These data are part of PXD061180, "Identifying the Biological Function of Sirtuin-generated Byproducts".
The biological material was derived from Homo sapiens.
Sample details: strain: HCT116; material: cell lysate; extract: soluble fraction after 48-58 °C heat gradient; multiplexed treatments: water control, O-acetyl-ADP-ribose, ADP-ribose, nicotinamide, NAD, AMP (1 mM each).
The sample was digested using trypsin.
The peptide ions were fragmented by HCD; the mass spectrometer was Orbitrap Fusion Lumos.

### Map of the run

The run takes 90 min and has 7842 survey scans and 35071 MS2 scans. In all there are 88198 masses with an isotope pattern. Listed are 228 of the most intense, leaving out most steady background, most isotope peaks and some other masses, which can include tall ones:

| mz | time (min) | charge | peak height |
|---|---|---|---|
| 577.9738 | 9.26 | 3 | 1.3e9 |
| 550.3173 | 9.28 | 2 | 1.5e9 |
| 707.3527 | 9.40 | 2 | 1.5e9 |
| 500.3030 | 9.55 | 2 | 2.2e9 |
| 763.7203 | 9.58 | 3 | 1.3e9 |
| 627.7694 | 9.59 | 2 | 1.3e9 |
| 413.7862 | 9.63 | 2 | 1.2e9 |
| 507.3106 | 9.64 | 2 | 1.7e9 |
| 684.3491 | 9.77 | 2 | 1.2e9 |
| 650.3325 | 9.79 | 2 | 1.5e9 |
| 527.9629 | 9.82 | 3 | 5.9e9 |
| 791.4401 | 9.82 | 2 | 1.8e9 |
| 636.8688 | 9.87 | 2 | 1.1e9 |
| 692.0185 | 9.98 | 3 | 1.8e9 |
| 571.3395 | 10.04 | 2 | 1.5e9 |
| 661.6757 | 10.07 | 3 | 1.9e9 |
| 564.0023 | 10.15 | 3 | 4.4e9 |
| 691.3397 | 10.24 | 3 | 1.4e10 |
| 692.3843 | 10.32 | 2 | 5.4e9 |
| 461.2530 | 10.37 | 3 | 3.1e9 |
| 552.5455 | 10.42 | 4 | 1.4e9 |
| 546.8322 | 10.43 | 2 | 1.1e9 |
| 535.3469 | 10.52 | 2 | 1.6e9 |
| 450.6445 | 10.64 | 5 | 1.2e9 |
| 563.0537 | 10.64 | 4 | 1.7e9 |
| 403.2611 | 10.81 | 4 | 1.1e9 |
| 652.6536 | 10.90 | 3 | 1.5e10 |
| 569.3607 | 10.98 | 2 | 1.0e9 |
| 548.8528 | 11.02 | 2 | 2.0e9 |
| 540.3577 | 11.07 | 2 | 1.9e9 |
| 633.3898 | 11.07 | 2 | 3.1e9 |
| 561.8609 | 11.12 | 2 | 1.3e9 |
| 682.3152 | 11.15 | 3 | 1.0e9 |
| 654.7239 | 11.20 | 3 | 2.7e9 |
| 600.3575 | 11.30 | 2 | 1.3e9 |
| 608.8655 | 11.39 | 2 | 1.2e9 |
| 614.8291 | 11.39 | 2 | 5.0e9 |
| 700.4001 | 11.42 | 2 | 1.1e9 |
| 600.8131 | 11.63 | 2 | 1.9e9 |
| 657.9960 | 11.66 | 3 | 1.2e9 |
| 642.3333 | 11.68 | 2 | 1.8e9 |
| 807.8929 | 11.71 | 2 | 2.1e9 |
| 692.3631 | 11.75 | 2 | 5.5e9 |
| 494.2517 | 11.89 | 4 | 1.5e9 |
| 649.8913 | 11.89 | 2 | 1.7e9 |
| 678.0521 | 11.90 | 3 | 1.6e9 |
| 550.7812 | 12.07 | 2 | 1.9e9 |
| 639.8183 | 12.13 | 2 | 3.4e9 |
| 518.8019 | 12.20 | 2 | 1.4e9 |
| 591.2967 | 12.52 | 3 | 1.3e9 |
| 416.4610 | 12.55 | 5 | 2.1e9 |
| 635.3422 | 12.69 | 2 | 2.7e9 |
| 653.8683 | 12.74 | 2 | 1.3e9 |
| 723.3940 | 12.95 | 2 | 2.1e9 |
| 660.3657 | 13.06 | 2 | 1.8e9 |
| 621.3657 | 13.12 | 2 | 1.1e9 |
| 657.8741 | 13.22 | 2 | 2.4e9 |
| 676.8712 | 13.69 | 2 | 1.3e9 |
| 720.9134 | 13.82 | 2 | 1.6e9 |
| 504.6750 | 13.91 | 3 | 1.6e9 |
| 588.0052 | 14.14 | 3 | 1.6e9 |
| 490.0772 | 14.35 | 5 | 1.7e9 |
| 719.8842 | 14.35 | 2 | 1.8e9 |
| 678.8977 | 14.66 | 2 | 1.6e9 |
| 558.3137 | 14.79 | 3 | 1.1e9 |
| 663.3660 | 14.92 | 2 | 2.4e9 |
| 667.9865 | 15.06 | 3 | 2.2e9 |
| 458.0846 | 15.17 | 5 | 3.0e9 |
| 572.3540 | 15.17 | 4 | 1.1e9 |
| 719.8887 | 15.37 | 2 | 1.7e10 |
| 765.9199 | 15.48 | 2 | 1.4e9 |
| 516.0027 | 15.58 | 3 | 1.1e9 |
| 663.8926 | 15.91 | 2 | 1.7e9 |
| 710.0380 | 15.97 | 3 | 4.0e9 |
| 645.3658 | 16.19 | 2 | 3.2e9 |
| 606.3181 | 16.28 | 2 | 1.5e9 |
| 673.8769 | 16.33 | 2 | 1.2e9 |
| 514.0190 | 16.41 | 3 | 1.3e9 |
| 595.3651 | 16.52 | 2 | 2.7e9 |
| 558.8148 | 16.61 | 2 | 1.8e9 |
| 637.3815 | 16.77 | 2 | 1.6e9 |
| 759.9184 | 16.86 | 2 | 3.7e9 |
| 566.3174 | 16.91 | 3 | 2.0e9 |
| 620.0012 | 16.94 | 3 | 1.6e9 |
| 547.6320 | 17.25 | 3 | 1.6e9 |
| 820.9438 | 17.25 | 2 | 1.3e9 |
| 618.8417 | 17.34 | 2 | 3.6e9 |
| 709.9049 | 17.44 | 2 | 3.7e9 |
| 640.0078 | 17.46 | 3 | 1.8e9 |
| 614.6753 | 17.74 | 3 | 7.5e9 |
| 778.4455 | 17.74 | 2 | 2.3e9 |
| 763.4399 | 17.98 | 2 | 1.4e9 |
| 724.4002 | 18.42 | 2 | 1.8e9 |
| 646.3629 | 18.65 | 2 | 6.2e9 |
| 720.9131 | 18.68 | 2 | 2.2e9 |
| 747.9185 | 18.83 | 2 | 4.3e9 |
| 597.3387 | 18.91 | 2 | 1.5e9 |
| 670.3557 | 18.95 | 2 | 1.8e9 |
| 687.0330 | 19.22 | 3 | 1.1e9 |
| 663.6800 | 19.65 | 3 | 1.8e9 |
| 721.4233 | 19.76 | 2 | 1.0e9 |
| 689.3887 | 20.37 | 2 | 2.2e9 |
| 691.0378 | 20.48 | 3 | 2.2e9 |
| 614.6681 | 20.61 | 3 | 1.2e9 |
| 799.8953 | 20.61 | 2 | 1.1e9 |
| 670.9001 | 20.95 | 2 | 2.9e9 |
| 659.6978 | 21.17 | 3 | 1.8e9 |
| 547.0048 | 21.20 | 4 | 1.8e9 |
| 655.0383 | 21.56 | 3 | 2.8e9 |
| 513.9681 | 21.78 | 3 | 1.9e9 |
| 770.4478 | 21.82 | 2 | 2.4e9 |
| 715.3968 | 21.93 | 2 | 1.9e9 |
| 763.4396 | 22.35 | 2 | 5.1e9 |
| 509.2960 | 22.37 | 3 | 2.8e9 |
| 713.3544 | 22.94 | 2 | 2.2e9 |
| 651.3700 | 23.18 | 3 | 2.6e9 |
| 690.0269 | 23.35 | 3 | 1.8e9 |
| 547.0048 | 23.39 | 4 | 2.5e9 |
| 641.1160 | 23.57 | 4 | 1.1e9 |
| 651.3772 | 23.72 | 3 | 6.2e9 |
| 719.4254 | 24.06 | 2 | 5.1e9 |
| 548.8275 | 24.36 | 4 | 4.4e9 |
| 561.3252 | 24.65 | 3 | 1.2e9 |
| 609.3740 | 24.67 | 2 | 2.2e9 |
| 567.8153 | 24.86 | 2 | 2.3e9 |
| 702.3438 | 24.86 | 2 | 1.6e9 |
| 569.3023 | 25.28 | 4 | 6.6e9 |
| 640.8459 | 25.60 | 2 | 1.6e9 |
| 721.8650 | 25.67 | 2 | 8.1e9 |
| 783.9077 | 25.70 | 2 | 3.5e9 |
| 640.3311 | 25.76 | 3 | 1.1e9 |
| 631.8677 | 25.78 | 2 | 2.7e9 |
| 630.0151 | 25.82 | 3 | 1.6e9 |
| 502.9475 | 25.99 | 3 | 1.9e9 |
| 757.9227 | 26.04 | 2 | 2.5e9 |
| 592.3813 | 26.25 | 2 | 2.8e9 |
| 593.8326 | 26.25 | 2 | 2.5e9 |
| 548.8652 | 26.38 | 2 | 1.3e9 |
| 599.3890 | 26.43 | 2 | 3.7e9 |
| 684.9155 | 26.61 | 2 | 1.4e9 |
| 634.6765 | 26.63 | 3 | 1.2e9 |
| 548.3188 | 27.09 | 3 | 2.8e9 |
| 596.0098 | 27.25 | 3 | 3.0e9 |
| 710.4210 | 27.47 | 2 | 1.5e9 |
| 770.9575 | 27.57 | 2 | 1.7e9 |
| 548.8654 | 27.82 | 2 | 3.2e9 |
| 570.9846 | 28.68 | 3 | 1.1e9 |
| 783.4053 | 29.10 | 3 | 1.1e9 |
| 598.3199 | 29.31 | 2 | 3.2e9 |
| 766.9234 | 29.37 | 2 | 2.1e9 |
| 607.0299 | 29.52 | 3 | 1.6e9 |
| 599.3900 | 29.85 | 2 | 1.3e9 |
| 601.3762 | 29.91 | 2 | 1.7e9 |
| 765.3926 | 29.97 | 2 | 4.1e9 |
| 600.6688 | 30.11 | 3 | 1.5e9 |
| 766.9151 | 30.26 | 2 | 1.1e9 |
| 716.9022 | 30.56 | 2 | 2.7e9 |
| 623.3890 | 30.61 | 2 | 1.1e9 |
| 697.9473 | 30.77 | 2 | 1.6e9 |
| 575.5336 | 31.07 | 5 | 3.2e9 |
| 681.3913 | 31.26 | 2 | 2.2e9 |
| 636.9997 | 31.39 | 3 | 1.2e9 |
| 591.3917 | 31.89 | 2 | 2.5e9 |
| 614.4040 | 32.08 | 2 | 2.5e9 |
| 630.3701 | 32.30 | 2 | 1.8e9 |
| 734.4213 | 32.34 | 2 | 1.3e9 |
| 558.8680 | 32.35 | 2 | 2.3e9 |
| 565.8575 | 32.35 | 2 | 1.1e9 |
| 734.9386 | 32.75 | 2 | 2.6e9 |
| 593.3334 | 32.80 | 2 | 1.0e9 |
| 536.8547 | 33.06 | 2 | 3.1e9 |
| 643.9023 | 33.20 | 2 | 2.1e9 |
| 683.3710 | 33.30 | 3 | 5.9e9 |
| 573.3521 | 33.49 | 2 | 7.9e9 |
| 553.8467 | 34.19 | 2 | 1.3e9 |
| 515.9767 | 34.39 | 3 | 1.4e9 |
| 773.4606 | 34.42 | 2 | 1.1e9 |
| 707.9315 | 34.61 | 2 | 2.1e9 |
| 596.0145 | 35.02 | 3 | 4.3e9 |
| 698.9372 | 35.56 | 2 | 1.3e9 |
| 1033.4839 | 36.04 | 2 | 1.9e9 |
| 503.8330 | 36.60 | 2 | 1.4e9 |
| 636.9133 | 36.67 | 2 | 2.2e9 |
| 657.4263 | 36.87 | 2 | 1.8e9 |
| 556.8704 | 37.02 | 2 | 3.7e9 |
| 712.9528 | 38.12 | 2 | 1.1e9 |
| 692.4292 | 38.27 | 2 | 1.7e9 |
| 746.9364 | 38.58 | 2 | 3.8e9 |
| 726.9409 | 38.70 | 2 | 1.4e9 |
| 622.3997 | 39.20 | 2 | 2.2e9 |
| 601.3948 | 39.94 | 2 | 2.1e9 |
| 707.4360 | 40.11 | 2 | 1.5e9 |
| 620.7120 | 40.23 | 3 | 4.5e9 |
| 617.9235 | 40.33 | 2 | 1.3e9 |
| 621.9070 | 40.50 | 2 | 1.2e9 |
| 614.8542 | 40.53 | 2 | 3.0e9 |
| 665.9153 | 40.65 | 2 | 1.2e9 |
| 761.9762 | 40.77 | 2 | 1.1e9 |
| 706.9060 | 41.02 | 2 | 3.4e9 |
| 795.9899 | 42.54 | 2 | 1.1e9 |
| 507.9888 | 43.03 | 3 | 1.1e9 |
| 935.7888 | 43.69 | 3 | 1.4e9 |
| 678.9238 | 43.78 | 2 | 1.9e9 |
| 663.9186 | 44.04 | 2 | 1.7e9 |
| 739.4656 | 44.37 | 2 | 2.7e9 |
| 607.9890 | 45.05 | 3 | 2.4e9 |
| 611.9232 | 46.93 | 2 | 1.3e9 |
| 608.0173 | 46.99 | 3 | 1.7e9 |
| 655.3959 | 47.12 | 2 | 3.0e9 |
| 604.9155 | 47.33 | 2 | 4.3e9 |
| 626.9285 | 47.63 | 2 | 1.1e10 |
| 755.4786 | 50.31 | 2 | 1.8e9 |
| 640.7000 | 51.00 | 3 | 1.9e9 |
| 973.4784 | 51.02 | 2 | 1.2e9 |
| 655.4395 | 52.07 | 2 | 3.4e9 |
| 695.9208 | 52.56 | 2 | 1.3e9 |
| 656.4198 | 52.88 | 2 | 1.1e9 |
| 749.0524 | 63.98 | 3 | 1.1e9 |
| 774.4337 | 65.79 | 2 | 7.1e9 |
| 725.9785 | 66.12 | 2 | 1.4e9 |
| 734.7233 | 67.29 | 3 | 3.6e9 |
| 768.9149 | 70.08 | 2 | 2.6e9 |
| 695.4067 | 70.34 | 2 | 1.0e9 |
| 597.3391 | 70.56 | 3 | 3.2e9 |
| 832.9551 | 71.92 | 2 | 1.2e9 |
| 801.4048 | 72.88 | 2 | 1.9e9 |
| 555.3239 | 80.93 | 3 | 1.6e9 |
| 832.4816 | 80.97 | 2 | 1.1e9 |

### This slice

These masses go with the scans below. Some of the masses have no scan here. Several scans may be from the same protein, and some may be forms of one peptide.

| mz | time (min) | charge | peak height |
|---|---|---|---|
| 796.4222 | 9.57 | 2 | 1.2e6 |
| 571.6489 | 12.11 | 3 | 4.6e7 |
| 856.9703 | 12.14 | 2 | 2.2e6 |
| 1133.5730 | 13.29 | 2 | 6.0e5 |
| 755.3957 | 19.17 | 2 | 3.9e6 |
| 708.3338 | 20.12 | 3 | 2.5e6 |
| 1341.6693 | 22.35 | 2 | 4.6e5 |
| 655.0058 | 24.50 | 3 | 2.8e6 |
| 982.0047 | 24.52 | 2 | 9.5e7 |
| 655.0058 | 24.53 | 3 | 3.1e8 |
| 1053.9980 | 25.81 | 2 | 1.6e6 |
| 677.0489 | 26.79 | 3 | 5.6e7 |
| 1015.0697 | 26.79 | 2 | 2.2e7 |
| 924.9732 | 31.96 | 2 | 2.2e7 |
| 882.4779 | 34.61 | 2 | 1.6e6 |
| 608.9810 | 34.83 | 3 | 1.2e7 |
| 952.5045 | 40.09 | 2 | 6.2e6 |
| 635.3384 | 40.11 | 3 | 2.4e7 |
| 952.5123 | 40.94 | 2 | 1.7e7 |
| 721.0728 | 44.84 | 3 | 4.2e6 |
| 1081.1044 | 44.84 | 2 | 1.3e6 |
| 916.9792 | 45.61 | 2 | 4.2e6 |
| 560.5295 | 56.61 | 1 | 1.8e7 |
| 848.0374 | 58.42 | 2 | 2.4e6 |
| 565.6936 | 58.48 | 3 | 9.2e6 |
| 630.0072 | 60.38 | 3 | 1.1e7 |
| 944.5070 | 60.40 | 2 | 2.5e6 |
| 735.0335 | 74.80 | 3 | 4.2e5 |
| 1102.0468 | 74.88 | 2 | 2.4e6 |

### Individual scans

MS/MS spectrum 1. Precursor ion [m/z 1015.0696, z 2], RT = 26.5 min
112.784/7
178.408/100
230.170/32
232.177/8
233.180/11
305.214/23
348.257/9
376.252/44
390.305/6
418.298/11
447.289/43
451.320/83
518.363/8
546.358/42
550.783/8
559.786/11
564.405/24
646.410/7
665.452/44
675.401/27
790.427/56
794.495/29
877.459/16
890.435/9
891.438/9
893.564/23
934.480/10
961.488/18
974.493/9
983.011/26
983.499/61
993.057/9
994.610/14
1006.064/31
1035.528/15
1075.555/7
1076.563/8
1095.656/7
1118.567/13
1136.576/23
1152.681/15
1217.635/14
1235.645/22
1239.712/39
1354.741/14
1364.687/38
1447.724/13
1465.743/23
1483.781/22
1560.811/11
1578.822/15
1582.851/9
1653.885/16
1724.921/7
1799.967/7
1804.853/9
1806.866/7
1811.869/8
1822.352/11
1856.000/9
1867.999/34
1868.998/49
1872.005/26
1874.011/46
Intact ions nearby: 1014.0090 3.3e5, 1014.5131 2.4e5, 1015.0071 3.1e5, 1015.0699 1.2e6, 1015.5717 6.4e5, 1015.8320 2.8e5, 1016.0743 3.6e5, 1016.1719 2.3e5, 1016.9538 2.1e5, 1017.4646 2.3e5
What it could be:
* (tmtpro)-AAVEDSGTTVETIK(tmtpro) | 0.99
From: E3 ubiquitin-protein ligase BRE1A (RNF20, Q5VTR2)
Labelled peaks: 451.320: y_1 +K(tmtpro), 564.405: y_2 +I, 665.452: y_3 +T, 794.495: y_4 +E, 893.564: y_5 +V, 994.610: y_6 +T, 1095.656: y_7 +T, 1152.681: y_8 +G, 1239.712: y_9 +S, 1354.741: y_10 +D, 1483.781: y_11 +E, 1582.851: y_12 +V, 1653.885: y_13 +A, 376.252: b_1 +(tmtpro)-A, 447.289: b_2 +A, 546.358: b_3 +V, 675.401: b_4 +E, 790.427: b_5 +D, 877.459: b_6 +S, 934.480: b_7 +G, 1035.528: b_8 +T, 1136.576: b_9 +T, 1235.645: b_10 +V, 1364.687: b_11 +E, 1465.743: b_12 +T, 1578.822: b_13 +I, 1118.567: b_9-H2O, 1217.635: b_10-H2O, 1447.724: b_12-H2O, 1560.811: b_13-H2O, 348.257: a_1, 518.363: a_3, 1006.064: parent-H2O^2+, 305.214: cleaved tag

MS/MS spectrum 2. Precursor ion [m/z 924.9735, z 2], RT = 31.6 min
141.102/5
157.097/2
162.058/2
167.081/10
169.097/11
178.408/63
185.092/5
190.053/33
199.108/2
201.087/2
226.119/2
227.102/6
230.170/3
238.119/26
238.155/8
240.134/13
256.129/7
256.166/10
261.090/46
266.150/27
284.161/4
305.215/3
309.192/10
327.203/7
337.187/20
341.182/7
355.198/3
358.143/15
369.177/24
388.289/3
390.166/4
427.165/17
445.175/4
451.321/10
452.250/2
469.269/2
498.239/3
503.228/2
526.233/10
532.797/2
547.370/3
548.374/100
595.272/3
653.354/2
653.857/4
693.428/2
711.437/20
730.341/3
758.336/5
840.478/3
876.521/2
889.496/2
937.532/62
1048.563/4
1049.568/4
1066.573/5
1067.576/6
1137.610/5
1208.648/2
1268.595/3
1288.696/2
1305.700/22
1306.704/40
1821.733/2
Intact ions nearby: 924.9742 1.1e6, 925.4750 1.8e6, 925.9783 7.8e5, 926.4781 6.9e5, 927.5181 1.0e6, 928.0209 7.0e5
What it could be:
* (ac)-M(ox)APSVPAAEPEYPK(tmtpro) | 0.99
From: Adenylate kinase 2, mitochondrial (AK2, P54819)
Labelled peaks: 451.321: y_1 +K(tmtpro), 548.374: y_2 +P, 711.437: y_3 +Y, 840.478: y_4 +E, 937.532: y_5 +P, 1066.573: y_6 +E, 1137.610: y_7 +A, 1208.648: y_8 +A, 1305.700: y_9 +P, 653.354: y_9^2+, 190.053: b_1 +(ac)-M(ox), 261.090: b_2 +A, 358.143: b_3 +P, 445.175: b_4 +S, 693.428: y_3-H2O, 1048.563: y_6-H2O, 427.165: b_4-H2O, 526.233: b_5-H2O, 162.058: a_1, 141.102: int. AP-CO, 157.097: int. PS-CO, 167.081: int. PS-H2O, 169.097: int. AP, 185.092: int. PS, 199.108: int. EP-CO, 201.087: int. AE, 227.102: int. EP, 238.119: int. APS-H2O, 240.134: int. PAA, 256.129: int. APS, 266.150: int. PSV-H2O, 284.161: int. PSV, 355.198: int. APSV, 369.177: int. PAAE, 390.166: int. PEY, 452.250: int. PSVPA, 595.272: int. PAAEPE, 305.215: cleaved tag, 1049.568: y_6-H2O 13C, 1067.576: y_6 13C

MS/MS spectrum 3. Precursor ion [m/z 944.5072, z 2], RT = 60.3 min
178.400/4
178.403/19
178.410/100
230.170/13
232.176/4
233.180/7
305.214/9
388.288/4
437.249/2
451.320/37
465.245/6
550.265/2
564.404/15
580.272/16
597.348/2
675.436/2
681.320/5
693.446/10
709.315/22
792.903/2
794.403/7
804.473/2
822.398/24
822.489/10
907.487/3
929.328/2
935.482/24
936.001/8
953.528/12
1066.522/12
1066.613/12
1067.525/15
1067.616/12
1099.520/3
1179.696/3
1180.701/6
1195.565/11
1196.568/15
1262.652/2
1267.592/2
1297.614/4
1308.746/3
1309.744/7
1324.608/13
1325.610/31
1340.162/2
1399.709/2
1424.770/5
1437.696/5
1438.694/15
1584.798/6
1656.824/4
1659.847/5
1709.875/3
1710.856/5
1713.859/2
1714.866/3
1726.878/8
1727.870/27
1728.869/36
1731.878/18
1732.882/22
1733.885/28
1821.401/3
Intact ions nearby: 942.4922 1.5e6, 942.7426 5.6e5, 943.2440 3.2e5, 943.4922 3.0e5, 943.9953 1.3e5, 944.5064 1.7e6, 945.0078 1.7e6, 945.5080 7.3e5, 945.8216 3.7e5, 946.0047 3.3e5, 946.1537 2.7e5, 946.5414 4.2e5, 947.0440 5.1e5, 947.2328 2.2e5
What it could be:
* (tmtpro)-C(cam)DEILMEEIK(tmtpro) | 0.99
From: E3 ubiquitin-protein ligase BRE1A (RNF20, Q5VTR2)
Labelled peaks: 451.320: y_1 +K(tmtpro), 564.404: y_2 +I, 693.446: y_3 +E, 822.489: y_4 +E, 953.528: y_5 +M, 1066.613: y_6 +L, 1179.696: y_7 +I, 1308.746: y_8 +E, 465.245: b_1 +(tmtpro)-C(cam), 580.272: b_2 +D, 709.315: b_3 +E, 822.398: b_4 +I, 935.482: b_5 +L, 1066.522: b_6 +M, 1195.565: b_7 +E, 1324.608: b_8 +E, 1437.696: b_9 +I, 675.436: y_3-H2O, 804.473: y_4-H2O, 437.249: a_1, 681.320: a_3, 794.403: a_4, 907.487: a_5, 936.001: parent-NH3^2+, 305.214: cleaved tag, 1067.525: b_6 13C, 1067.616: y_6 13C, 1196.568: b_7 13C

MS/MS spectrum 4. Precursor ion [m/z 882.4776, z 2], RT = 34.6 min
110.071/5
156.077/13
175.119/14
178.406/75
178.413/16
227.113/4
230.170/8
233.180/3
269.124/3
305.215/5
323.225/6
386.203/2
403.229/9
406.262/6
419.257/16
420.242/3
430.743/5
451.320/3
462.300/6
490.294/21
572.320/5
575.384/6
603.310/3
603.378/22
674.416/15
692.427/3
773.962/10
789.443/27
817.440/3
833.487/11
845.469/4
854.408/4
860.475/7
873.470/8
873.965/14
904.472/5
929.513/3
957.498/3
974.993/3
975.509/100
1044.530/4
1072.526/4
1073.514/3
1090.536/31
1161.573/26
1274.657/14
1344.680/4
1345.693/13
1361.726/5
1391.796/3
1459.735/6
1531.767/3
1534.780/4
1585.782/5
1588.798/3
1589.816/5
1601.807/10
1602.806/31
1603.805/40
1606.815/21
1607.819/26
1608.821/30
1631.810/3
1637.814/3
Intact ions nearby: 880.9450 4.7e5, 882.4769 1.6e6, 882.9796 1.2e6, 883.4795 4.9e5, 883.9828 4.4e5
What it could be:
* (tmtpro)-NAIAN(deam)ASTLAEVER | 0.99
From: U2 small nuclear ribonucleoprotein A' (SNRPA1, P09661)
Labelled peaks: 175.119: y_1 +R, 403.229: y_3 +VE, 603.310: y_5 +AE, 817.440: y_7 +TL, 904.472: y_8 +S, 975.509: y_9 +A, 1090.536: y_10 +N(deam), 1161.573: y_11 +A, 1274.657: y_12 +I, 1345.693: y_13 +A, 419.257: b_1 +(tmtpro)-N, 490.294: b_2 +A, 603.378: b_3 +I, 674.416: b_4 +A, 789.443: b_5 +N(deam), 860.475: b_6 +A, 1361.726: b_11, 386.203: y_3-NH3, 957.498: y_9-H2O, 1072.526: y_10-H2O, 1073.514: y_10-NH3, 462.300: a_2, 575.384: a_3, 873.470: parent-H2O^2+, 873.965: parent-NH3^2+, 305.215: cleaved tag

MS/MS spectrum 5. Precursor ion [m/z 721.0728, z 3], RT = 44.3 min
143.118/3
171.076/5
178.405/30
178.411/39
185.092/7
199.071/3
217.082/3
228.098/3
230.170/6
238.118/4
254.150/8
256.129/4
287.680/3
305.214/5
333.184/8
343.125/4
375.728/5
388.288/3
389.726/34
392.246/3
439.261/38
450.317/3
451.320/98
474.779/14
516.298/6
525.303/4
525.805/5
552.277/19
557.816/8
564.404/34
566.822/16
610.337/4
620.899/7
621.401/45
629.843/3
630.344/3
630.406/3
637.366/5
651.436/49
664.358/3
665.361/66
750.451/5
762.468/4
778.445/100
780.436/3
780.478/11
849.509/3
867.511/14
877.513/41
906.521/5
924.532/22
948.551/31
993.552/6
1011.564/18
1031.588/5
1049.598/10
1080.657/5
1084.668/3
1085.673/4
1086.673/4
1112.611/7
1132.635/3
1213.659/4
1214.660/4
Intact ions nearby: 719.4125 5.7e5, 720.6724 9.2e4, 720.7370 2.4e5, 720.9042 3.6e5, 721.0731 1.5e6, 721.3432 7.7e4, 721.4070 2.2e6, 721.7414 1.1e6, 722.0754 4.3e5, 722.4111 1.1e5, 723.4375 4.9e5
What it could be:
* (tmtpro)-SC(cam)LIVATTSGSESIK(tmtpro) | 0.99
From: E3 ubiquitin-protein ligase UBR1 (UBR1, Q8IWV7)
Labelled peaks: 451.320: y_1 +K(tmtpro), 564.404: y_2 +I, 651.436: y_3 +S, 780.478: y_4 +E, 867.511: y_5 +S, 924.532: y_6 +G, 1011.564: y_7 +S, 1112.611: y_8 +T, 1213.659: y_9 +T, 392.246: b_1 +(tmtpro)-S, 552.277: b_2 +C(cam), 665.361: b_3 +L, 778.445: b_4 +I, 877.513: b_5 +V, 948.551: b_6 +A, 1049.598: b_7 +T, 762.468: y_4-H2O, 906.521: y_6-H2O, 993.552: y_7-H2O, 1031.588: b_7-H2O, 1132.635: b_8-H2O, 637.366: a_3, 750.451: a_4, 199.071: int. SE-H2O, 217.082: int. SE, 305.214: cleaved tag, 1214.660: y_9 13C

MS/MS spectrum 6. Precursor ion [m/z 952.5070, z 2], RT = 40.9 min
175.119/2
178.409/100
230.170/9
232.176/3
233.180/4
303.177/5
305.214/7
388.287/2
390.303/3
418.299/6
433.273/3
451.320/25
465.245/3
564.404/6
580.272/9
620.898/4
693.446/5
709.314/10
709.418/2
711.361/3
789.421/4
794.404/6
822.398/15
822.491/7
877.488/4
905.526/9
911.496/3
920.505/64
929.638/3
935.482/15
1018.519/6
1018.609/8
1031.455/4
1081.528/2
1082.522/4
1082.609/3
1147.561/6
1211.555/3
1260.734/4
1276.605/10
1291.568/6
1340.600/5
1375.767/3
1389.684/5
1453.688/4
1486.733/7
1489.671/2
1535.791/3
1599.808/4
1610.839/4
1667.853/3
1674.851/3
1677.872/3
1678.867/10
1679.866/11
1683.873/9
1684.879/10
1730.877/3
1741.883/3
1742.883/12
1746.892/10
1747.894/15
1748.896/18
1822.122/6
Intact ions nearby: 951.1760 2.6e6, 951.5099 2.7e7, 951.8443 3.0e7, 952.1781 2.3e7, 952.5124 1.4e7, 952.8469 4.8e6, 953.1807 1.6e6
Against scan 3, this peptide measures about 16.00 Da heavier. Shared peaks include scan 3's b_2, b_3, b_4, b_5, y_1, y_2, y_3 and y_4. Shifted by that mass: that scan's b_6 to 1082.522, b_7 to 1211.555, b_8 to 1340.600, b_9 to 1453.688, y_6 to 1082.609.
What it could be:
* (tmtpro)-C(cam)DEILM(ox)EEIK(tmtpro) | 0.99
From: E3 ubiquitin-protein ligase BRE1A (RNF20, Q5VTR2)
Labelled peaks: 451.320: y_1 +K(tmtpro), 564.404: y_2 +I, 693.446: y_3 +E, 822.491: y_4 +E, 1082.609: y_6 +LM(ox), 465.245: b_1 +(tmtpro)-C(cam), 580.272: b_2 +D, 709.314: b_3 +E, 822.398: b_4 +I, 935.482: b_5 +L, 1082.522: b_6 +M(ox), 1211.555: b_7 +E, 1340.600: b_8 +E, 1453.688: b_9 +I, 905.526: y_5-CH4SO, 1018.609: y_6-CH4SO, 1260.734: y_8-CH4SO, 1375.767: y_9-CH4SO, 1018.519: b_6-CH4SO, 1147.561: b_7-CH4SO, 1276.605: b_8-CH4SO, 1389.684: b_9-CH4SO, 794.404: a_4, 920.505: parent-CH4SO^2+, 305.214: cleaved tag

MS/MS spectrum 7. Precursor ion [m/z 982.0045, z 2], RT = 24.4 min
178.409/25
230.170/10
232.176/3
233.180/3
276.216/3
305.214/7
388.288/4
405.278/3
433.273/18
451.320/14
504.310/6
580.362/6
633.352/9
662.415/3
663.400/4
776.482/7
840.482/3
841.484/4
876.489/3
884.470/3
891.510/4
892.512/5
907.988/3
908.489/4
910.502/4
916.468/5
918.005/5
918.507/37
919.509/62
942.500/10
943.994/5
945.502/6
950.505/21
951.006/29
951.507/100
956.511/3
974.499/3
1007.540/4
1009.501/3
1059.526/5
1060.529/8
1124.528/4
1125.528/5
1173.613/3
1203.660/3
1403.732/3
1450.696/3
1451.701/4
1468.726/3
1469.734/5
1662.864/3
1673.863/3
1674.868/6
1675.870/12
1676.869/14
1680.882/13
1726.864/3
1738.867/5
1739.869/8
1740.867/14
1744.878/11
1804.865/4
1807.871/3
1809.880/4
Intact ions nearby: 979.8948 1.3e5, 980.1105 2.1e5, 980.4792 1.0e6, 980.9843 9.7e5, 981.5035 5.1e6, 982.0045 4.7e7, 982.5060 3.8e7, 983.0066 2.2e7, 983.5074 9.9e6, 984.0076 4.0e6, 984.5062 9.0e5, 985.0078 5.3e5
What it could be:
* (tmtpro)-QAEM(ox)LDDLM(ox)EK(tmtpro) | 0.90
From: Adenylate kinase 2, mitochondrial (AK2, P54819)
Labelled peaks: 451.320: y_1 +K(tmtpro), 580.362: y_2 +E, 840.482: y_4 +LM(ox), 433.273: b_1 +(tmtpro)-Q, 504.310: b_2 +A, 633.352: b_3 +E, 663.400: y_3-CH4SO, 776.482: y_4-CH4SO, 891.510: y_5-CH4SO, 1059.526: b_7-CH4SO, 405.278: a_1, 305.214: cleaved tag

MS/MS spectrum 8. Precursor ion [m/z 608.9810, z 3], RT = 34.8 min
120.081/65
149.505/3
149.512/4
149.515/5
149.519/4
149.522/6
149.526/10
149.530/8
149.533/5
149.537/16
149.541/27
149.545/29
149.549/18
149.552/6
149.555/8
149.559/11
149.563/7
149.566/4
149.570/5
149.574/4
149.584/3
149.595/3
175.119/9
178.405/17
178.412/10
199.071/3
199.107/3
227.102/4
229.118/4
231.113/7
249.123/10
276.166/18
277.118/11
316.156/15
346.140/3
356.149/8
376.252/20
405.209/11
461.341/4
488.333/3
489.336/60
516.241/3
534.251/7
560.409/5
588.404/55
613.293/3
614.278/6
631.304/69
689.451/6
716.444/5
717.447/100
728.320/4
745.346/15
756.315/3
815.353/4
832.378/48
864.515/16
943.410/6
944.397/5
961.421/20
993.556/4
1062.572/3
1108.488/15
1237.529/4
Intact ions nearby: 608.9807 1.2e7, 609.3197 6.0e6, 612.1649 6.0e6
What it could be:
* (tmtpro)-ALVEFESNPEETR | 0.99
From: Coiled-coil domain-containing protein 86 (CCDC86, Q9H6F5)
Labelled peaks: 175.119: y_1 +R, 276.166: y_2 +T, 405.209: y_3 +E, 534.251: y_4 +E, 631.304: y_5 +P, 316.156: y_5^2+, 745.346: y_6 +N, 832.378: y_7 +S, 961.421: y_8 +E, 1108.488: y_9 +F, 1237.529: y_10 +E, 376.252: b_1 +(tmtpro)-A, 489.336: b_2 +L, 588.404: b_3 +V, 717.447: b_4 +E, 864.515: b_5 +F, 993.556: b_6 +E, 516.241: y_4-H2O, 613.293: y_5-H2O, 614.278: y_5-NH3, 728.320: y_6-NH3, 815.353: y_7-NH3, 943.410: y_8-H2O, 944.397: y_8-NH3, 1062.572: b_7-H2O, 461.341: a_2, 560.409: a_3, 689.451: a_4, 199.107: int. PE-CO, 227.102: int. PE, 229.118: int. VE, 249.123: int. EF-CO, 277.118: int. EF, 120.081: F immonium

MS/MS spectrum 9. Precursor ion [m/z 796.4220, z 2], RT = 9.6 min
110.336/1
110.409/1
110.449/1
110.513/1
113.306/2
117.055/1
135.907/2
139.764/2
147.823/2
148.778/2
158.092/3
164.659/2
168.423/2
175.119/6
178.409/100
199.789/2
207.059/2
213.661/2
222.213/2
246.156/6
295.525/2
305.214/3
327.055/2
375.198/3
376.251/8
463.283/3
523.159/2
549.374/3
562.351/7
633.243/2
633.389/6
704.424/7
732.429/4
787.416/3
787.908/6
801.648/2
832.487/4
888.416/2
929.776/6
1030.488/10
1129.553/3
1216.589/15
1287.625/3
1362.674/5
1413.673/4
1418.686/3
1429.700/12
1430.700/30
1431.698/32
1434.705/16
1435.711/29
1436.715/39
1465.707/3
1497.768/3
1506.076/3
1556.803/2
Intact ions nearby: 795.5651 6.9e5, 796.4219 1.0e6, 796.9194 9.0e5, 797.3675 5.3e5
What it could be:
* (tmtpro)-ASVAAQQQEEAR | 0.99
From: E3 ubiquitin-protein ligase ZNF598 (ZNF598, Q86UK7)
Labelled peaks: 175.119: y_1 +R, 246.156: y_2 +A, 375.198: y_3 +E, 888.416: y_7, 1030.488: y_9 +AA, 1129.553: y_10 +V, 1216.589: y_11 +S, 376.251: b_1 +(tmtpro)-A, 463.283: b_2 +S, 562.351: b_3 +V, 633.389: b_4 +A, 704.424: b_5 +A, 832.487: b_6 +Q, 158.092: y_1-NH3, 787.416: parent-H2O^2+, 787.908: parent-NH3^2+, 305.214: cleaved tag

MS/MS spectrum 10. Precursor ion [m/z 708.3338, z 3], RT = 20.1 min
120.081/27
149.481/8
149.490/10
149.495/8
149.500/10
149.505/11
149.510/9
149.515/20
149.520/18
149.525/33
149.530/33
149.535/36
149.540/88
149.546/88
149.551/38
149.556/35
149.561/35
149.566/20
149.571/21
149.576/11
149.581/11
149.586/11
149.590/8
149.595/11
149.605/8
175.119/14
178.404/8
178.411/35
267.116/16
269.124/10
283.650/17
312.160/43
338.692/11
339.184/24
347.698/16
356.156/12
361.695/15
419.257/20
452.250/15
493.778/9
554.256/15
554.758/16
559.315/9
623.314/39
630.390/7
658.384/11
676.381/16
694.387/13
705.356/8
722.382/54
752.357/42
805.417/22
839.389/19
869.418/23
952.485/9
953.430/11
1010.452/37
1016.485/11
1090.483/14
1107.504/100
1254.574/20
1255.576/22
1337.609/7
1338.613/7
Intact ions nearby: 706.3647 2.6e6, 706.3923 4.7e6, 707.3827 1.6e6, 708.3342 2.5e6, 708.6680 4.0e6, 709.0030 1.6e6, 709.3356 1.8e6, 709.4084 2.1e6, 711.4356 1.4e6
What it could be:
* (tmtpro)-M(ox)NGVM(ox)FPGNSPSYTER | 0.99
From: Serine/threonine-protein phosphatase 4 regulatory subunit 2 (PPP4R2, Q9NY27)
Labelled peaks: 175.119: y_1 +R, 752.357: y_6, 839.389: y_7 +S, 953.430: y_8 +N, 1010.452: y_9 +G, 1107.504: y_10 +P, 554.256: y_10^2+, 1254.574: y_11 +F, 452.250: b_1 +(tmtpro)-M(ox), 623.314: b_3 +NG, 722.382: b_4 +V, 869.418: b_5 +M(ox), 1016.485: b_6 +F, 1090.483: y_10-NH3, 1337.609: y_12-CH4SO, 559.315: b_3-CH4SO, 658.384: b_4-CH4SO, 705.356: b_4-NH3, 805.417: b_5-CH4SO, 952.485: b_6-CH4SO, 694.387: a_4, 269.124: int. PGN, 356.156: int. PGNS, 120.081: F immonium, 554.758: y_10^2+ 13C, 1255.576: y_11 13C, 1338.613: y_12-CH4SO 13C

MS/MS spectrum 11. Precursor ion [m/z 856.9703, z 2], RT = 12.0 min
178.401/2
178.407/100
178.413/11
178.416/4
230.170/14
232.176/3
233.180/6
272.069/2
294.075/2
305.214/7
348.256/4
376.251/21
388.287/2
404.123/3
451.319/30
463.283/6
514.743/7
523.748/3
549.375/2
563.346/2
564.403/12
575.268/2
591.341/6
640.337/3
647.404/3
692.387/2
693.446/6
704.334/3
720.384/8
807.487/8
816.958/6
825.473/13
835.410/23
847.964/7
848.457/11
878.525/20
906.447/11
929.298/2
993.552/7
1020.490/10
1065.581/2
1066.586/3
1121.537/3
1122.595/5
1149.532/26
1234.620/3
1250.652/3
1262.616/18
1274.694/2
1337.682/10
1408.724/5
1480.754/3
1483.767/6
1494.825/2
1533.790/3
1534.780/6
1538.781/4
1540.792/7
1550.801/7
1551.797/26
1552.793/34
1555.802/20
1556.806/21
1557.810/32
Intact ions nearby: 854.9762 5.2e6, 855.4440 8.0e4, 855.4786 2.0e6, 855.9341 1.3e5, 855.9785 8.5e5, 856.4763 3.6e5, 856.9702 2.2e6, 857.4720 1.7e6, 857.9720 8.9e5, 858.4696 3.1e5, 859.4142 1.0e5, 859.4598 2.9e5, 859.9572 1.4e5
What it could be:
* (tmtpro)-ASQEDANEIK(tmtpro) | 0.99
From: E3 ubiquitin-protein ligase BRE1A (RNF20, Q5VTR2)
Labelled peaks: 451.319: y_1 +K(tmtpro), 564.403: y_2 +I, 693.446: y_3 +E, 807.487: y_4 +N, 878.525: y_5 +A, 993.552: y_6 +D, 1122.595: y_7 +E, 1250.652: y_8 +Q, 1337.682: y_9 +S, 376.251: b_1 +(tmtpro)-A, 463.283: b_2 +S, 591.341: b_3 +Q, 720.384: b_4 +E, 835.410: b_5 +D, 906.447: b_6 +A, 1020.490: b_7 +N, 1149.532: b_8 +E, 1262.616: b_9 +I, 348.256: a_1, 563.346: a_3, 692.387: a_4, 1121.537: a_8, 1234.620: a_9, 847.964: parent-H2O^2+, 848.457: parent-NH3^2+, 305.214: cleaved tag

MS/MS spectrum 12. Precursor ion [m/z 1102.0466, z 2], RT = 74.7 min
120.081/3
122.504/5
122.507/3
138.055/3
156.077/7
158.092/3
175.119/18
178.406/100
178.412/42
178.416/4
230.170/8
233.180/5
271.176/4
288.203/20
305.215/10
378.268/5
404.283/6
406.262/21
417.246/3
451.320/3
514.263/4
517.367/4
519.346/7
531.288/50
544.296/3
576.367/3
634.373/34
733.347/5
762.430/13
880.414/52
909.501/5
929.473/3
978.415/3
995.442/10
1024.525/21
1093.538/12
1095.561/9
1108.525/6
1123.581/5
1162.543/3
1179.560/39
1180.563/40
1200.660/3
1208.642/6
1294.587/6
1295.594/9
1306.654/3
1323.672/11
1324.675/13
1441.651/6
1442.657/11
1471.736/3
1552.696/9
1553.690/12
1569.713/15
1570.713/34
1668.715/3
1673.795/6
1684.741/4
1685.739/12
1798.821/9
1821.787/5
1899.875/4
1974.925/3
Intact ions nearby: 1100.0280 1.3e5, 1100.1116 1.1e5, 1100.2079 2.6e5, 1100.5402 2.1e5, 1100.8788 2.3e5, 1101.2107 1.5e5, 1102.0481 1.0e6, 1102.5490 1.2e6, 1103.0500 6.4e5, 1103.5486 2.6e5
What it could be:
* (tmtpro)-TLDQFDAIDFSDNEIR | 0.99
From: U2 small nuclear ribonucleoprotein A' (SNRPA1, P09661)
Labelled peaks: 175.119: y_1 +R, 288.203: y_2 +I, 417.246: y_3 +E, 531.288: y_4 +N, 733.347: y_6 +SD, 880.414: y_7 +F, 995.442: y_8 +D, 1108.525: y_9 +I, 1179.560: y_10 +A, 1294.587: y_11 +D, 1441.651: y_12 +F, 1569.713: y_13 +Q, 1684.741: y_14 +D, 406.262: b_1 +(tmtpro)-T, 519.346: b_2 +L, 634.373: b_3 +D, 762.430: b_4 +Q, 909.501: b_5 +F, 1024.525: b_6 +D, 1095.561: b_7 +A, 1208.642: b_8 +I, 1323.672: b_9 +D, 158.092: y_1-NH3, 271.176: y_2-NH3, 514.263: y_4-NH3, 978.415: y_8-NH3, 1162.543: y_10-NH3, 1552.696: y_13-NH3, 1306.654: b_9-NH3, 378.268: a_1, 1093.538: parent-NH3^2+, 120.081: F immonium, 305.215: cleaved tag, 1180.563: y_10 13C, 1295.594: y_11 13C, 1324.675: b_9 13C, 1553.690: y_13-NH3 13C

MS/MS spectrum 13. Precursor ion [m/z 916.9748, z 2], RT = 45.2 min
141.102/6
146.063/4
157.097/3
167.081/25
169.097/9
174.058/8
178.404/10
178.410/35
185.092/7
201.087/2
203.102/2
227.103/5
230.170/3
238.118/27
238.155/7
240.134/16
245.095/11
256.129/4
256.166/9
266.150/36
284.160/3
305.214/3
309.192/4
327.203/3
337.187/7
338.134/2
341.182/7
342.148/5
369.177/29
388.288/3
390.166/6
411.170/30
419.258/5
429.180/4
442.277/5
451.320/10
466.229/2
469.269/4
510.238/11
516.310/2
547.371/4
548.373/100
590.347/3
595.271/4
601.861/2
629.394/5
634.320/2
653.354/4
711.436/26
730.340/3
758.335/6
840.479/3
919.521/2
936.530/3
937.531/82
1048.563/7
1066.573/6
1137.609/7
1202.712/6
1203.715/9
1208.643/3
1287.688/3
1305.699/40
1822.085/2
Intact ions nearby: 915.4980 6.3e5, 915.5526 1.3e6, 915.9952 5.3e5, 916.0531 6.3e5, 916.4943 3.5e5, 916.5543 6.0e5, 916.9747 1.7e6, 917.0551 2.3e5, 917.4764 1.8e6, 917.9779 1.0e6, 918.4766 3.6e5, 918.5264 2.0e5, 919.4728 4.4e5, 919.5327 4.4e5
Relative to scan 2, the neutral mass is about 16.00 Da lighter. Recurring here: scan 2's y_3, y_4, y_5, y_6, y_7, y_8, y_9 and y_9^2+. Shifted by that mass: scan 2's b_1 to 174.058, b_2 to 245.095, b_3 to 342.148, b_4 to 429.180.
What it could be:
* (ac)-MAPSVPAAEPEYPK(tmtpro) | 0.99
From: Adenylate kinase 2, mitochondrial (AK2, P54819)
Labelled peaks: 451.320: y_1 +K(tmtpro), 548.373: y_2 +P, 711.436: y_3 +Y, 840.479: y_4 +E, 937.531: y_5 +P, 1066.573: y_6 +E, 1137.609: y_7 +A, 1208.643: y_8 +A, 1305.699: y_9 +P, 653.354: y_9^2+, 174.058: b_1 +(ac)-M, 245.095: b_2 +A, 342.148: b_3 +P, 429.180: b_4 +S, 919.521: y_5-H2O, 1048.563: y_6-H2O, 1287.688: y_9-H2O, 411.170: b_4-H2O, 510.238: b_5-H2O, 146.063: a_1, 141.102: int. AP-CO, 157.097: int. PS-CO, 167.081: int. PS-H2O, 169.097: int. AP, 185.092: int. PS, 201.087: int. AE, 227.103: int. EP, 238.118: int. APS-H2O, 240.134: int. PAA, 256.129: int. APS, 266.150: int. PSV-H2O, 284.160: int. PSV, 369.177: int. PAAE, 390.166: int. PEY, 466.229: int. PAAEP, 595.271: int. PAAEPE, 305.214: cleaved tag

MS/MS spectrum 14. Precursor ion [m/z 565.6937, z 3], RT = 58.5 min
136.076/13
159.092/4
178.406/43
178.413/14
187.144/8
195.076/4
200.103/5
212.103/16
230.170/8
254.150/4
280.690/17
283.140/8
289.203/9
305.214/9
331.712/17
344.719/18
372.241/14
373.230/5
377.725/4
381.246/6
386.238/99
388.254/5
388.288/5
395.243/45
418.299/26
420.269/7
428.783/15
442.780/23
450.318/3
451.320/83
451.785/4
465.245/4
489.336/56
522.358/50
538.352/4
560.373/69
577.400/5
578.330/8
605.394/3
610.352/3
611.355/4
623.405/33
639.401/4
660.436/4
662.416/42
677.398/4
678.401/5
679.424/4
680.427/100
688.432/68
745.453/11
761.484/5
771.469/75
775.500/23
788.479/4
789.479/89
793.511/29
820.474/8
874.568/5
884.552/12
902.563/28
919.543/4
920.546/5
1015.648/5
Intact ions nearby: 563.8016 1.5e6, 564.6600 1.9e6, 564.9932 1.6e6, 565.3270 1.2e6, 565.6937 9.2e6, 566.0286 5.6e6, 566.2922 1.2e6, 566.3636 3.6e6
What it could be:
* (tmtpro)-IAAQTLLGTAK(tmtpro) | 0.99
From: Pyrroline-5-carboxylate reductase 3 (PYCR3, Q53H96)
Labelled peaks: 451.320: y_1 +K(tmtpro), 522.358: y_2 +A, 623.405: y_3 +T, 680.427: y_4 +G, 793.511: y_5 +L, 418.299: b_1 +(tmtpro)-I, 489.336: b_2 +A, 560.373: b_3 +A, 688.432: b_4 +Q, 789.479: b_5 +T, 902.563: b_6 +L, 1015.648: b_7 +L, 605.394: y_3-H2O, 662.416: y_4-H2O, 331.712: y_4-H2O^2+, 775.500: y_5-H2O, 388.254: y_5-H2O^2+, 771.469: b_5-H2O, 884.552: b_6-H2O, 660.436: a_4, 761.484: a_5, 874.568: a_6, 200.103: int. AQ, 305.214: cleaved tag

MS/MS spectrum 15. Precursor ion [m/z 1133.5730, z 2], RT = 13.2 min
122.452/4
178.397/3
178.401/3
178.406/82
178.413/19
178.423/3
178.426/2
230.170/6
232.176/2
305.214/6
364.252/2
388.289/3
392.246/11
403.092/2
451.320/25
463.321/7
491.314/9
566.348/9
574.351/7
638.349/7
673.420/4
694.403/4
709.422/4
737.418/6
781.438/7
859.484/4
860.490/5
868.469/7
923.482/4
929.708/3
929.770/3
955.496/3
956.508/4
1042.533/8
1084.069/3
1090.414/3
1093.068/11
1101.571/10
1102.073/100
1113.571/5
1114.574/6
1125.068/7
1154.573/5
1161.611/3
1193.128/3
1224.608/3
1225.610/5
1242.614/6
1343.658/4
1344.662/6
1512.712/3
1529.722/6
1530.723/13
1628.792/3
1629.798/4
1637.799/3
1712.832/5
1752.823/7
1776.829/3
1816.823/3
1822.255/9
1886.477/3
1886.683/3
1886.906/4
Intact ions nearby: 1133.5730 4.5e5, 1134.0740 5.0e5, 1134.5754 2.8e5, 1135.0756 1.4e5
What it could be:
* (tmtpro)-SVM(ox)VGETEASSSSQDK(tmtpro) | 0.99
From: Serine/threonine-protein phosphatase 4 regulatory subunit 2 (PPP4R2, Q9NY27)
Labelled peaks: 451.320: y_1 +K(tmtpro), 566.348: y_2 +D, 694.403: y_3 +Q, 781.438: y_4 +S, 868.469: y_5 +S, 955.496: y_6 +S, 1042.533: y_7 +S, 1113.571: y_8 +A, 1242.614: y_9 +E, 1343.658: y_10 +T, 1529.722: y_12 +GE, 1628.792: y_13 +V, 392.246: b_1 +(tmtpro)-S, 491.314: b_2 +V, 638.349: b_3 +M(ox), 737.418: b_4 +V, 923.482: b_6 +GE, 1224.608: b_9 +TEA, 574.351: b_3-CH4SO, 673.420: b_4-CH4SO, 859.484: b_6-CH4SO, 364.252: a_1, 463.321: a_2, 709.422: a_4, 1101.571: parent-CH4SO^2+, 305.214: cleaved tag, 1114.574: y_8 13C, 1344.662: y_10 13C, 1629.798: y_13 13C

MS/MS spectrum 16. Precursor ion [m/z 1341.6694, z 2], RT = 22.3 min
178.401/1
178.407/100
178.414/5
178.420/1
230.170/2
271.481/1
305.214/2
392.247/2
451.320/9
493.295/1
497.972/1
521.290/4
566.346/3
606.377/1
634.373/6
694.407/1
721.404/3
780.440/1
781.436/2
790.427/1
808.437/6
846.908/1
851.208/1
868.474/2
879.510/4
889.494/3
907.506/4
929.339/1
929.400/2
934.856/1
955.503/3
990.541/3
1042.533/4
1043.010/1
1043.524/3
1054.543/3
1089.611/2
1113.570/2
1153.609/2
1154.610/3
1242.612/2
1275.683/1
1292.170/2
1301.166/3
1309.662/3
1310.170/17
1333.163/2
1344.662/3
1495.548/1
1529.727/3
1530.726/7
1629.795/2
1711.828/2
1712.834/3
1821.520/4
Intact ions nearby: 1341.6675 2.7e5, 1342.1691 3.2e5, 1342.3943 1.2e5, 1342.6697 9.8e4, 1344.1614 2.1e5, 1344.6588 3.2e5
Compared with scan 15, the neutral mass is about 416.19 Da heavier. Recurring here: that scan's y_3, y_4, y_5, y_6, y_7, y_8, y_9 and y_12. Moved by the same mass: that scan's b_2 to 907.506 (b_6 here), b_3 to 1054.543 (b_7 here), b_4 to 1153.609 (b_8 here).
What it could be:
* (tmtpro)-SEISSVM(ox)VGETEASSSSQDK(tmtpro) | 0.99
From: Serine/threonine-protein phosphatase 4 regulatory subunit 2 (PPP4R2, Q9NY27)
Labelled peaks: 451.320: y_1 +K(tmtpro), 566.346: y_2 +D, 694.407: y_3 +Q, 781.436: y_4 +S, 868.474: y_5 +S, 955.503: y_6 +S, 1042.533: y_7 +S, 1113.570: y_8 +A, 1242.612: y_9 +E, 1529.727: y_12 +GET, 392.247: b_1 +(tmtpro)-S, 521.290: b_2 +E, 634.373: b_3 +I, 721.404: b_4 +S, 808.437: b_5 +S, 907.506: b_6 +V, 1054.543: b_7 +M(ox), 1153.609: b_8 +V, 1711.828: y_14-CH4SO, 790.427: b_5-H2O, 889.494: b_6-H2O, 990.541: b_7-CH4SO, 1089.611: b_8-CH4SO, 1275.683: b_10-CH4SO, 493.295: a_2, 606.377: a_3, 780.440: a_5, 879.510: a_6, 1309.662: parent-CH4SO^2+, 1333.163: parent-NH3^2+, 305.214: cleaved tag, 1154.610: b_8 13C, 1712.834: y_14-CH4SO 13C

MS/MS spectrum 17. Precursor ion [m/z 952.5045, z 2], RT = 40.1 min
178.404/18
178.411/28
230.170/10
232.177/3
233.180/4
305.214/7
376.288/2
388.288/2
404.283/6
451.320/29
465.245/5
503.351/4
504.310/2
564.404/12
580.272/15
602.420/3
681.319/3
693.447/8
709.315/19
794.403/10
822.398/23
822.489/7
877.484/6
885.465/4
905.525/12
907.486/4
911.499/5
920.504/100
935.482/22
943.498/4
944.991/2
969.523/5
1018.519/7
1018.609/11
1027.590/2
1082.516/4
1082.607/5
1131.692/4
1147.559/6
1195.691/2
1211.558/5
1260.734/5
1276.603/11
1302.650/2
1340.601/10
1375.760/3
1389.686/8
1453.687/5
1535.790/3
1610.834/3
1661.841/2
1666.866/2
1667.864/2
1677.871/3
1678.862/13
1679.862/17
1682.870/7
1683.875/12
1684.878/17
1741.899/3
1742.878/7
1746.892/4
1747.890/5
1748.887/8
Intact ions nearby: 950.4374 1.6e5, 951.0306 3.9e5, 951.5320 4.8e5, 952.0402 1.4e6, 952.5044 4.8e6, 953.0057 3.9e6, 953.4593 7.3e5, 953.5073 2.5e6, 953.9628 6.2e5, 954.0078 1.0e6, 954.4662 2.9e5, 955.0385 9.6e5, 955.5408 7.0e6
Same precursor as scan 6. Recurring here: scan 6's b_7, b_8, b_9, y_1, y_2, y_3, y_4 and y_6.
What it could be:
* (tmtpro)-C(cam)DEILM(ox)EEIK(tmtpro) | 0.99
From: E3 ubiquitin-protein ligase BRE1A (RNF20, Q5VTR2)
Labelled peaks: 451.320: y_1 +K(tmtpro), 564.404: y_2 +I, 693.447: y_3 +E, 822.489: y_4 +E, 969.523: y_5 +M(ox), 1082.607: y_6 +L, 1195.691: y_7 +I, 465.245: b_1 +(tmtpro)-C(cam), 580.272: b_2 +D, 709.315: b_3 +E, 822.398: b_4 +I, 935.482: b_5 +L, 1082.516: b_6 +M(ox), 1211.558: b_7 +E, 1340.601: b_8 +E, 1453.687: b_9 +I, 905.525: y_5-CH4SO, 1018.609: y_6-CH4SO, 1131.692: y_7-CH4SO, 1260.734: y_8-CH4SO, 1375.760: y_9-CH4SO, 1018.519: b_6-CH4SO, 1147.559: b_7-CH4SO, 1276.603: b_8-CH4SO, 1389.686: b_9-CH4SO, 681.319: a_3, 794.403: a_4, 907.486: a_5, 920.504: parent-CH4SO^2+, 943.498: parent-H2O^2+, 305.214: cleaved tag

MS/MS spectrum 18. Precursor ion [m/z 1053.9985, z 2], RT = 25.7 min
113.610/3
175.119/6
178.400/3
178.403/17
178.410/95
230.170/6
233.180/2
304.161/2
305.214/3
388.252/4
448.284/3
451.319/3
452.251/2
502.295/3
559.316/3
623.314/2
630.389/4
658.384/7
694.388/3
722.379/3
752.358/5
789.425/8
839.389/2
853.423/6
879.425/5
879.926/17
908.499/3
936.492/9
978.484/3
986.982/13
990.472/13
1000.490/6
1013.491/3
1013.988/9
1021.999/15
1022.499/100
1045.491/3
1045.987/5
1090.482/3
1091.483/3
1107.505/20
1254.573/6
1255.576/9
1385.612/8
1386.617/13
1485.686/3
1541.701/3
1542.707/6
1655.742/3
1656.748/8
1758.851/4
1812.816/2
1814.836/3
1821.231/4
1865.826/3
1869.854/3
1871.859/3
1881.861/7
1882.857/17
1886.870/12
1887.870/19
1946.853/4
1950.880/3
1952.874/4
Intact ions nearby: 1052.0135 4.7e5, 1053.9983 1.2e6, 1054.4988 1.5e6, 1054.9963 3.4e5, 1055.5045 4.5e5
Compared with scan 10, this peptide measures about 16.00 Da lighter. Recurring here: that scan's b_1, b_3, b_4, y_1, y_6, y_7, y_10 and y_11. Shifted by that mass: scan 10's b_5 to 853.423, b_6 to 1000.490.
What it could be:
* (tmtpro)-M(ox)NGVMFPGNSPSYTER | 0.90
From: Serine/threonine-protein phosphatase 4 regulatory subunit 2 (PPP4R2, Q9NY27)
Labelled peaks: 175.119: y_1 +R, 304.161: y_2 +E, 752.358: y_6, 839.389: y_7 +S, 1107.505: y_10 +PGN, 1254.573: y_11 +F, 1385.612: y_12 +M, 1541.701: y_14 +GV, 1655.742: y_15 +N, 452.251: b_1 +(tmtpro)-M(ox), 623.314: b_3 +NG, 722.379: b_4 +V, 853.423: b_5 +M, 1000.490: b_6 +F, 1090.482: y_10-NH3, 502.295: b_2-CH4SO, 559.316: b_3-CH4SO, 658.384: b_4-CH4SO, 789.425: b_5-CH4SO, 936.492: b_6-CH4SO, 694.388: a_4, 1021.999: parent-CH4SO^2+, 1045.491: parent-NH3^2+, 305.214: cleaved tag, 1045.987: parent-NH3^2+ 13C, 1091.483: y_10-NH3 13C

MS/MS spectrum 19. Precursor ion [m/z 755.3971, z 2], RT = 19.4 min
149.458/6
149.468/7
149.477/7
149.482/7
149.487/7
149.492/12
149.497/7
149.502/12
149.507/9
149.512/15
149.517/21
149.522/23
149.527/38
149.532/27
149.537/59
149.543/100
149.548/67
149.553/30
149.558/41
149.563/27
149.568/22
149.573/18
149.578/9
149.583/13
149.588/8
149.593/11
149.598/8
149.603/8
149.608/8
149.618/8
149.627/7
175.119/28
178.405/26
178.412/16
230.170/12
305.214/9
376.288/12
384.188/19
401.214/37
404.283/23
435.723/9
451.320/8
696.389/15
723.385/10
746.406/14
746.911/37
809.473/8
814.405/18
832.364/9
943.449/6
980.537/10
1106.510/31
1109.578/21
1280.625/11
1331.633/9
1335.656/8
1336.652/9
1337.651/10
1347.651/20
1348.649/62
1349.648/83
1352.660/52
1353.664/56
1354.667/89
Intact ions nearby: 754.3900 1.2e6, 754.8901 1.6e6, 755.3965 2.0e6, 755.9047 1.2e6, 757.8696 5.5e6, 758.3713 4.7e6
What it could be:
* (tmtpro)-VYELGNEPER | 0.99
From: AT-rich interactive domain-containing protein 1B (ARID1B, Q8NFD5)
Labelled peaks: 175.119: y_1 +R, 401.214: y_3 +PE, 814.405: y_7, 943.449: y_8 +E, 1106.510: y_9 +Y, 404.283: b_1 +(tmtpro)-V, 696.389: b_3 +YE, 809.473: b_4 +L, 980.537: b_6 +GN, 1109.578: b_7 +E, 384.188: y_3-NH3, 376.288: a_1, 305.214: cleaved tag

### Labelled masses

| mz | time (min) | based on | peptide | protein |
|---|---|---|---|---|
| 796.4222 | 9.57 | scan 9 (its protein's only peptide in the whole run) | (tmtpro)-ASVAAQQQEEAR | ZNF598 (rests on one peptide) |
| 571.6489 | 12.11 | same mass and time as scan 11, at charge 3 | (tmtpro)-ASQEDANEIK(tmtpro) | RNF20 |
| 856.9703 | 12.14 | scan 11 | (tmtpro)-ASQEDANEIK(tmtpro) | RNF20 |
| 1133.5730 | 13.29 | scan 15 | (tmtpro)-SVM(ox)VGETEASSSSQDK(tmtpro) | PPP4R2 |
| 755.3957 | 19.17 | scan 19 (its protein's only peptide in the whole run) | (tmtpro)-VYELGNEPER | ARID1B (rests on one peptide) |
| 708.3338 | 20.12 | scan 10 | (tmtpro)-M(ox)NGVM(ox)FPGNSPSYTER | PPP4R2 |
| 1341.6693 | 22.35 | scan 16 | (tmtpro)-SEISSVM(ox)VGETEASSSSQDK(tmtpro) | PPP4R2 |
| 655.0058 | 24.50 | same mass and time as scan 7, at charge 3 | (tmtpro)-QAEM(ox)LDDLM(ox)EK(tmtpro) | AK2 |
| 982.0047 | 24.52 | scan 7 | (tmtpro)-QAEM(ox)LDDLM(ox)EK(tmtpro) | AK2 |
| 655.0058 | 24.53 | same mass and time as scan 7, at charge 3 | (tmtpro)-QAEM(ox)LDDLM(ox)EK(tmtpro) | AK2 |
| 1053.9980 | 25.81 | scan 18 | (tmtpro)-M(ox)NGVMFPGNSPSYTER | PPP4R2 |
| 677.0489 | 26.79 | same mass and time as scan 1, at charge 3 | (tmtpro)-AAVEDSGTTVETIK(tmtpro) | RNF20 |
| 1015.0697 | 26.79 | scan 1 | (tmtpro)-AAVEDSGTTVETIK(tmtpro) | RNF20 |
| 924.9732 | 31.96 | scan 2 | (ac)-M(ox)APSVPAAEPEYPK(tmtpro) | AK2 |
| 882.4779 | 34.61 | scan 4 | (tmtpro)-NAIAN(deam)ASTLAEVER | SNRPA1 |
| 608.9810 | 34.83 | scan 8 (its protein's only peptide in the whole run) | (tmtpro)-ALVEFESNPEETR | CCDC86 (rests on one peptide) |
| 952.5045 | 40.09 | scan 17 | (tmtpro)-C(cam)DEILM(ox)EEIK(tmtpro) | RNF20 |
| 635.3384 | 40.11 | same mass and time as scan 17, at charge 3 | (tmtpro)-C(cam)DEILM(ox)EEIK(tmtpro) | RNF20 |
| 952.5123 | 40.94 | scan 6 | (tmtpro)-C(cam)DEILM(ox)EEIK(tmtpro) | RNF20 |
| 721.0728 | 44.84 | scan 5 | (tmtpro)-SC(cam)LIVATTSGSESIK(tmtpro) | UBR1 |
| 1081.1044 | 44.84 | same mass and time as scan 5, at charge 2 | (tmtpro)-SC(cam)LIVATTSGSESIK(tmtpro) | UBR1 |
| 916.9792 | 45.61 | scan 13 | (ac)-MAPSVPAAEPEYPK(tmtpro) | AK2 |
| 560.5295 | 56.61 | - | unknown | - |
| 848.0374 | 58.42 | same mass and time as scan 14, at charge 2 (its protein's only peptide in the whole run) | (tmtpro)-IAAQTLLGTAK(tmtpro) | PYCR3 (rests on one peptide) |
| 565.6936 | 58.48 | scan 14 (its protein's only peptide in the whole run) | (tmtpro)-IAAQTLLGTAK(tmtpro) | PYCR3 (rests on one peptide) |
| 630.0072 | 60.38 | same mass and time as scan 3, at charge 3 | (tmtpro)-C(cam)DEILMEEIK(tmtpro) | RNF20 |
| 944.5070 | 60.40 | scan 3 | (tmtpro)-C(cam)DEILMEEIK(tmtpro) | RNF20 |
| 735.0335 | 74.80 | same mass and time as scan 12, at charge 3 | (tmtpro)-TLDQFDAIDFSDNEIR | SNRPA1 |
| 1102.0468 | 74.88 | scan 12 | (tmtpro)-TLDQFDAIDFSDNEIR | SNRPA1 |

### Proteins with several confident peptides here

- Scans 1, 3, 6, 11 and 17: 3 peptides of E3 ubiquitin-protein ligase BRE1A (RNF20, Q5VTR2). These scans cover residues 23-36, 552-561 and 905-914 of its 975 residues.
- Scans 2, 7 and 13: 2 peptides of Adenylate kinase 2, mitochondrial (AK2, P54819). These scans cover residues 1-14 and 107-117 of its 239 residues.
- Scans 4 and 12: 2 peptides of U2 small nuclear ribonucleoprotein A' (SNRPA1, P09661). These scans cover residues 40-55 and 206-219 of its 255 residues.
- Scans 10, 15, 16 and 18: 3 peptides of Serine/threonine-protein phosphatase 4 regulatory subunit 2 (PPP4R2, Q9NY27). These scans cover residues 150-165 and 266-285 of its 417 residues.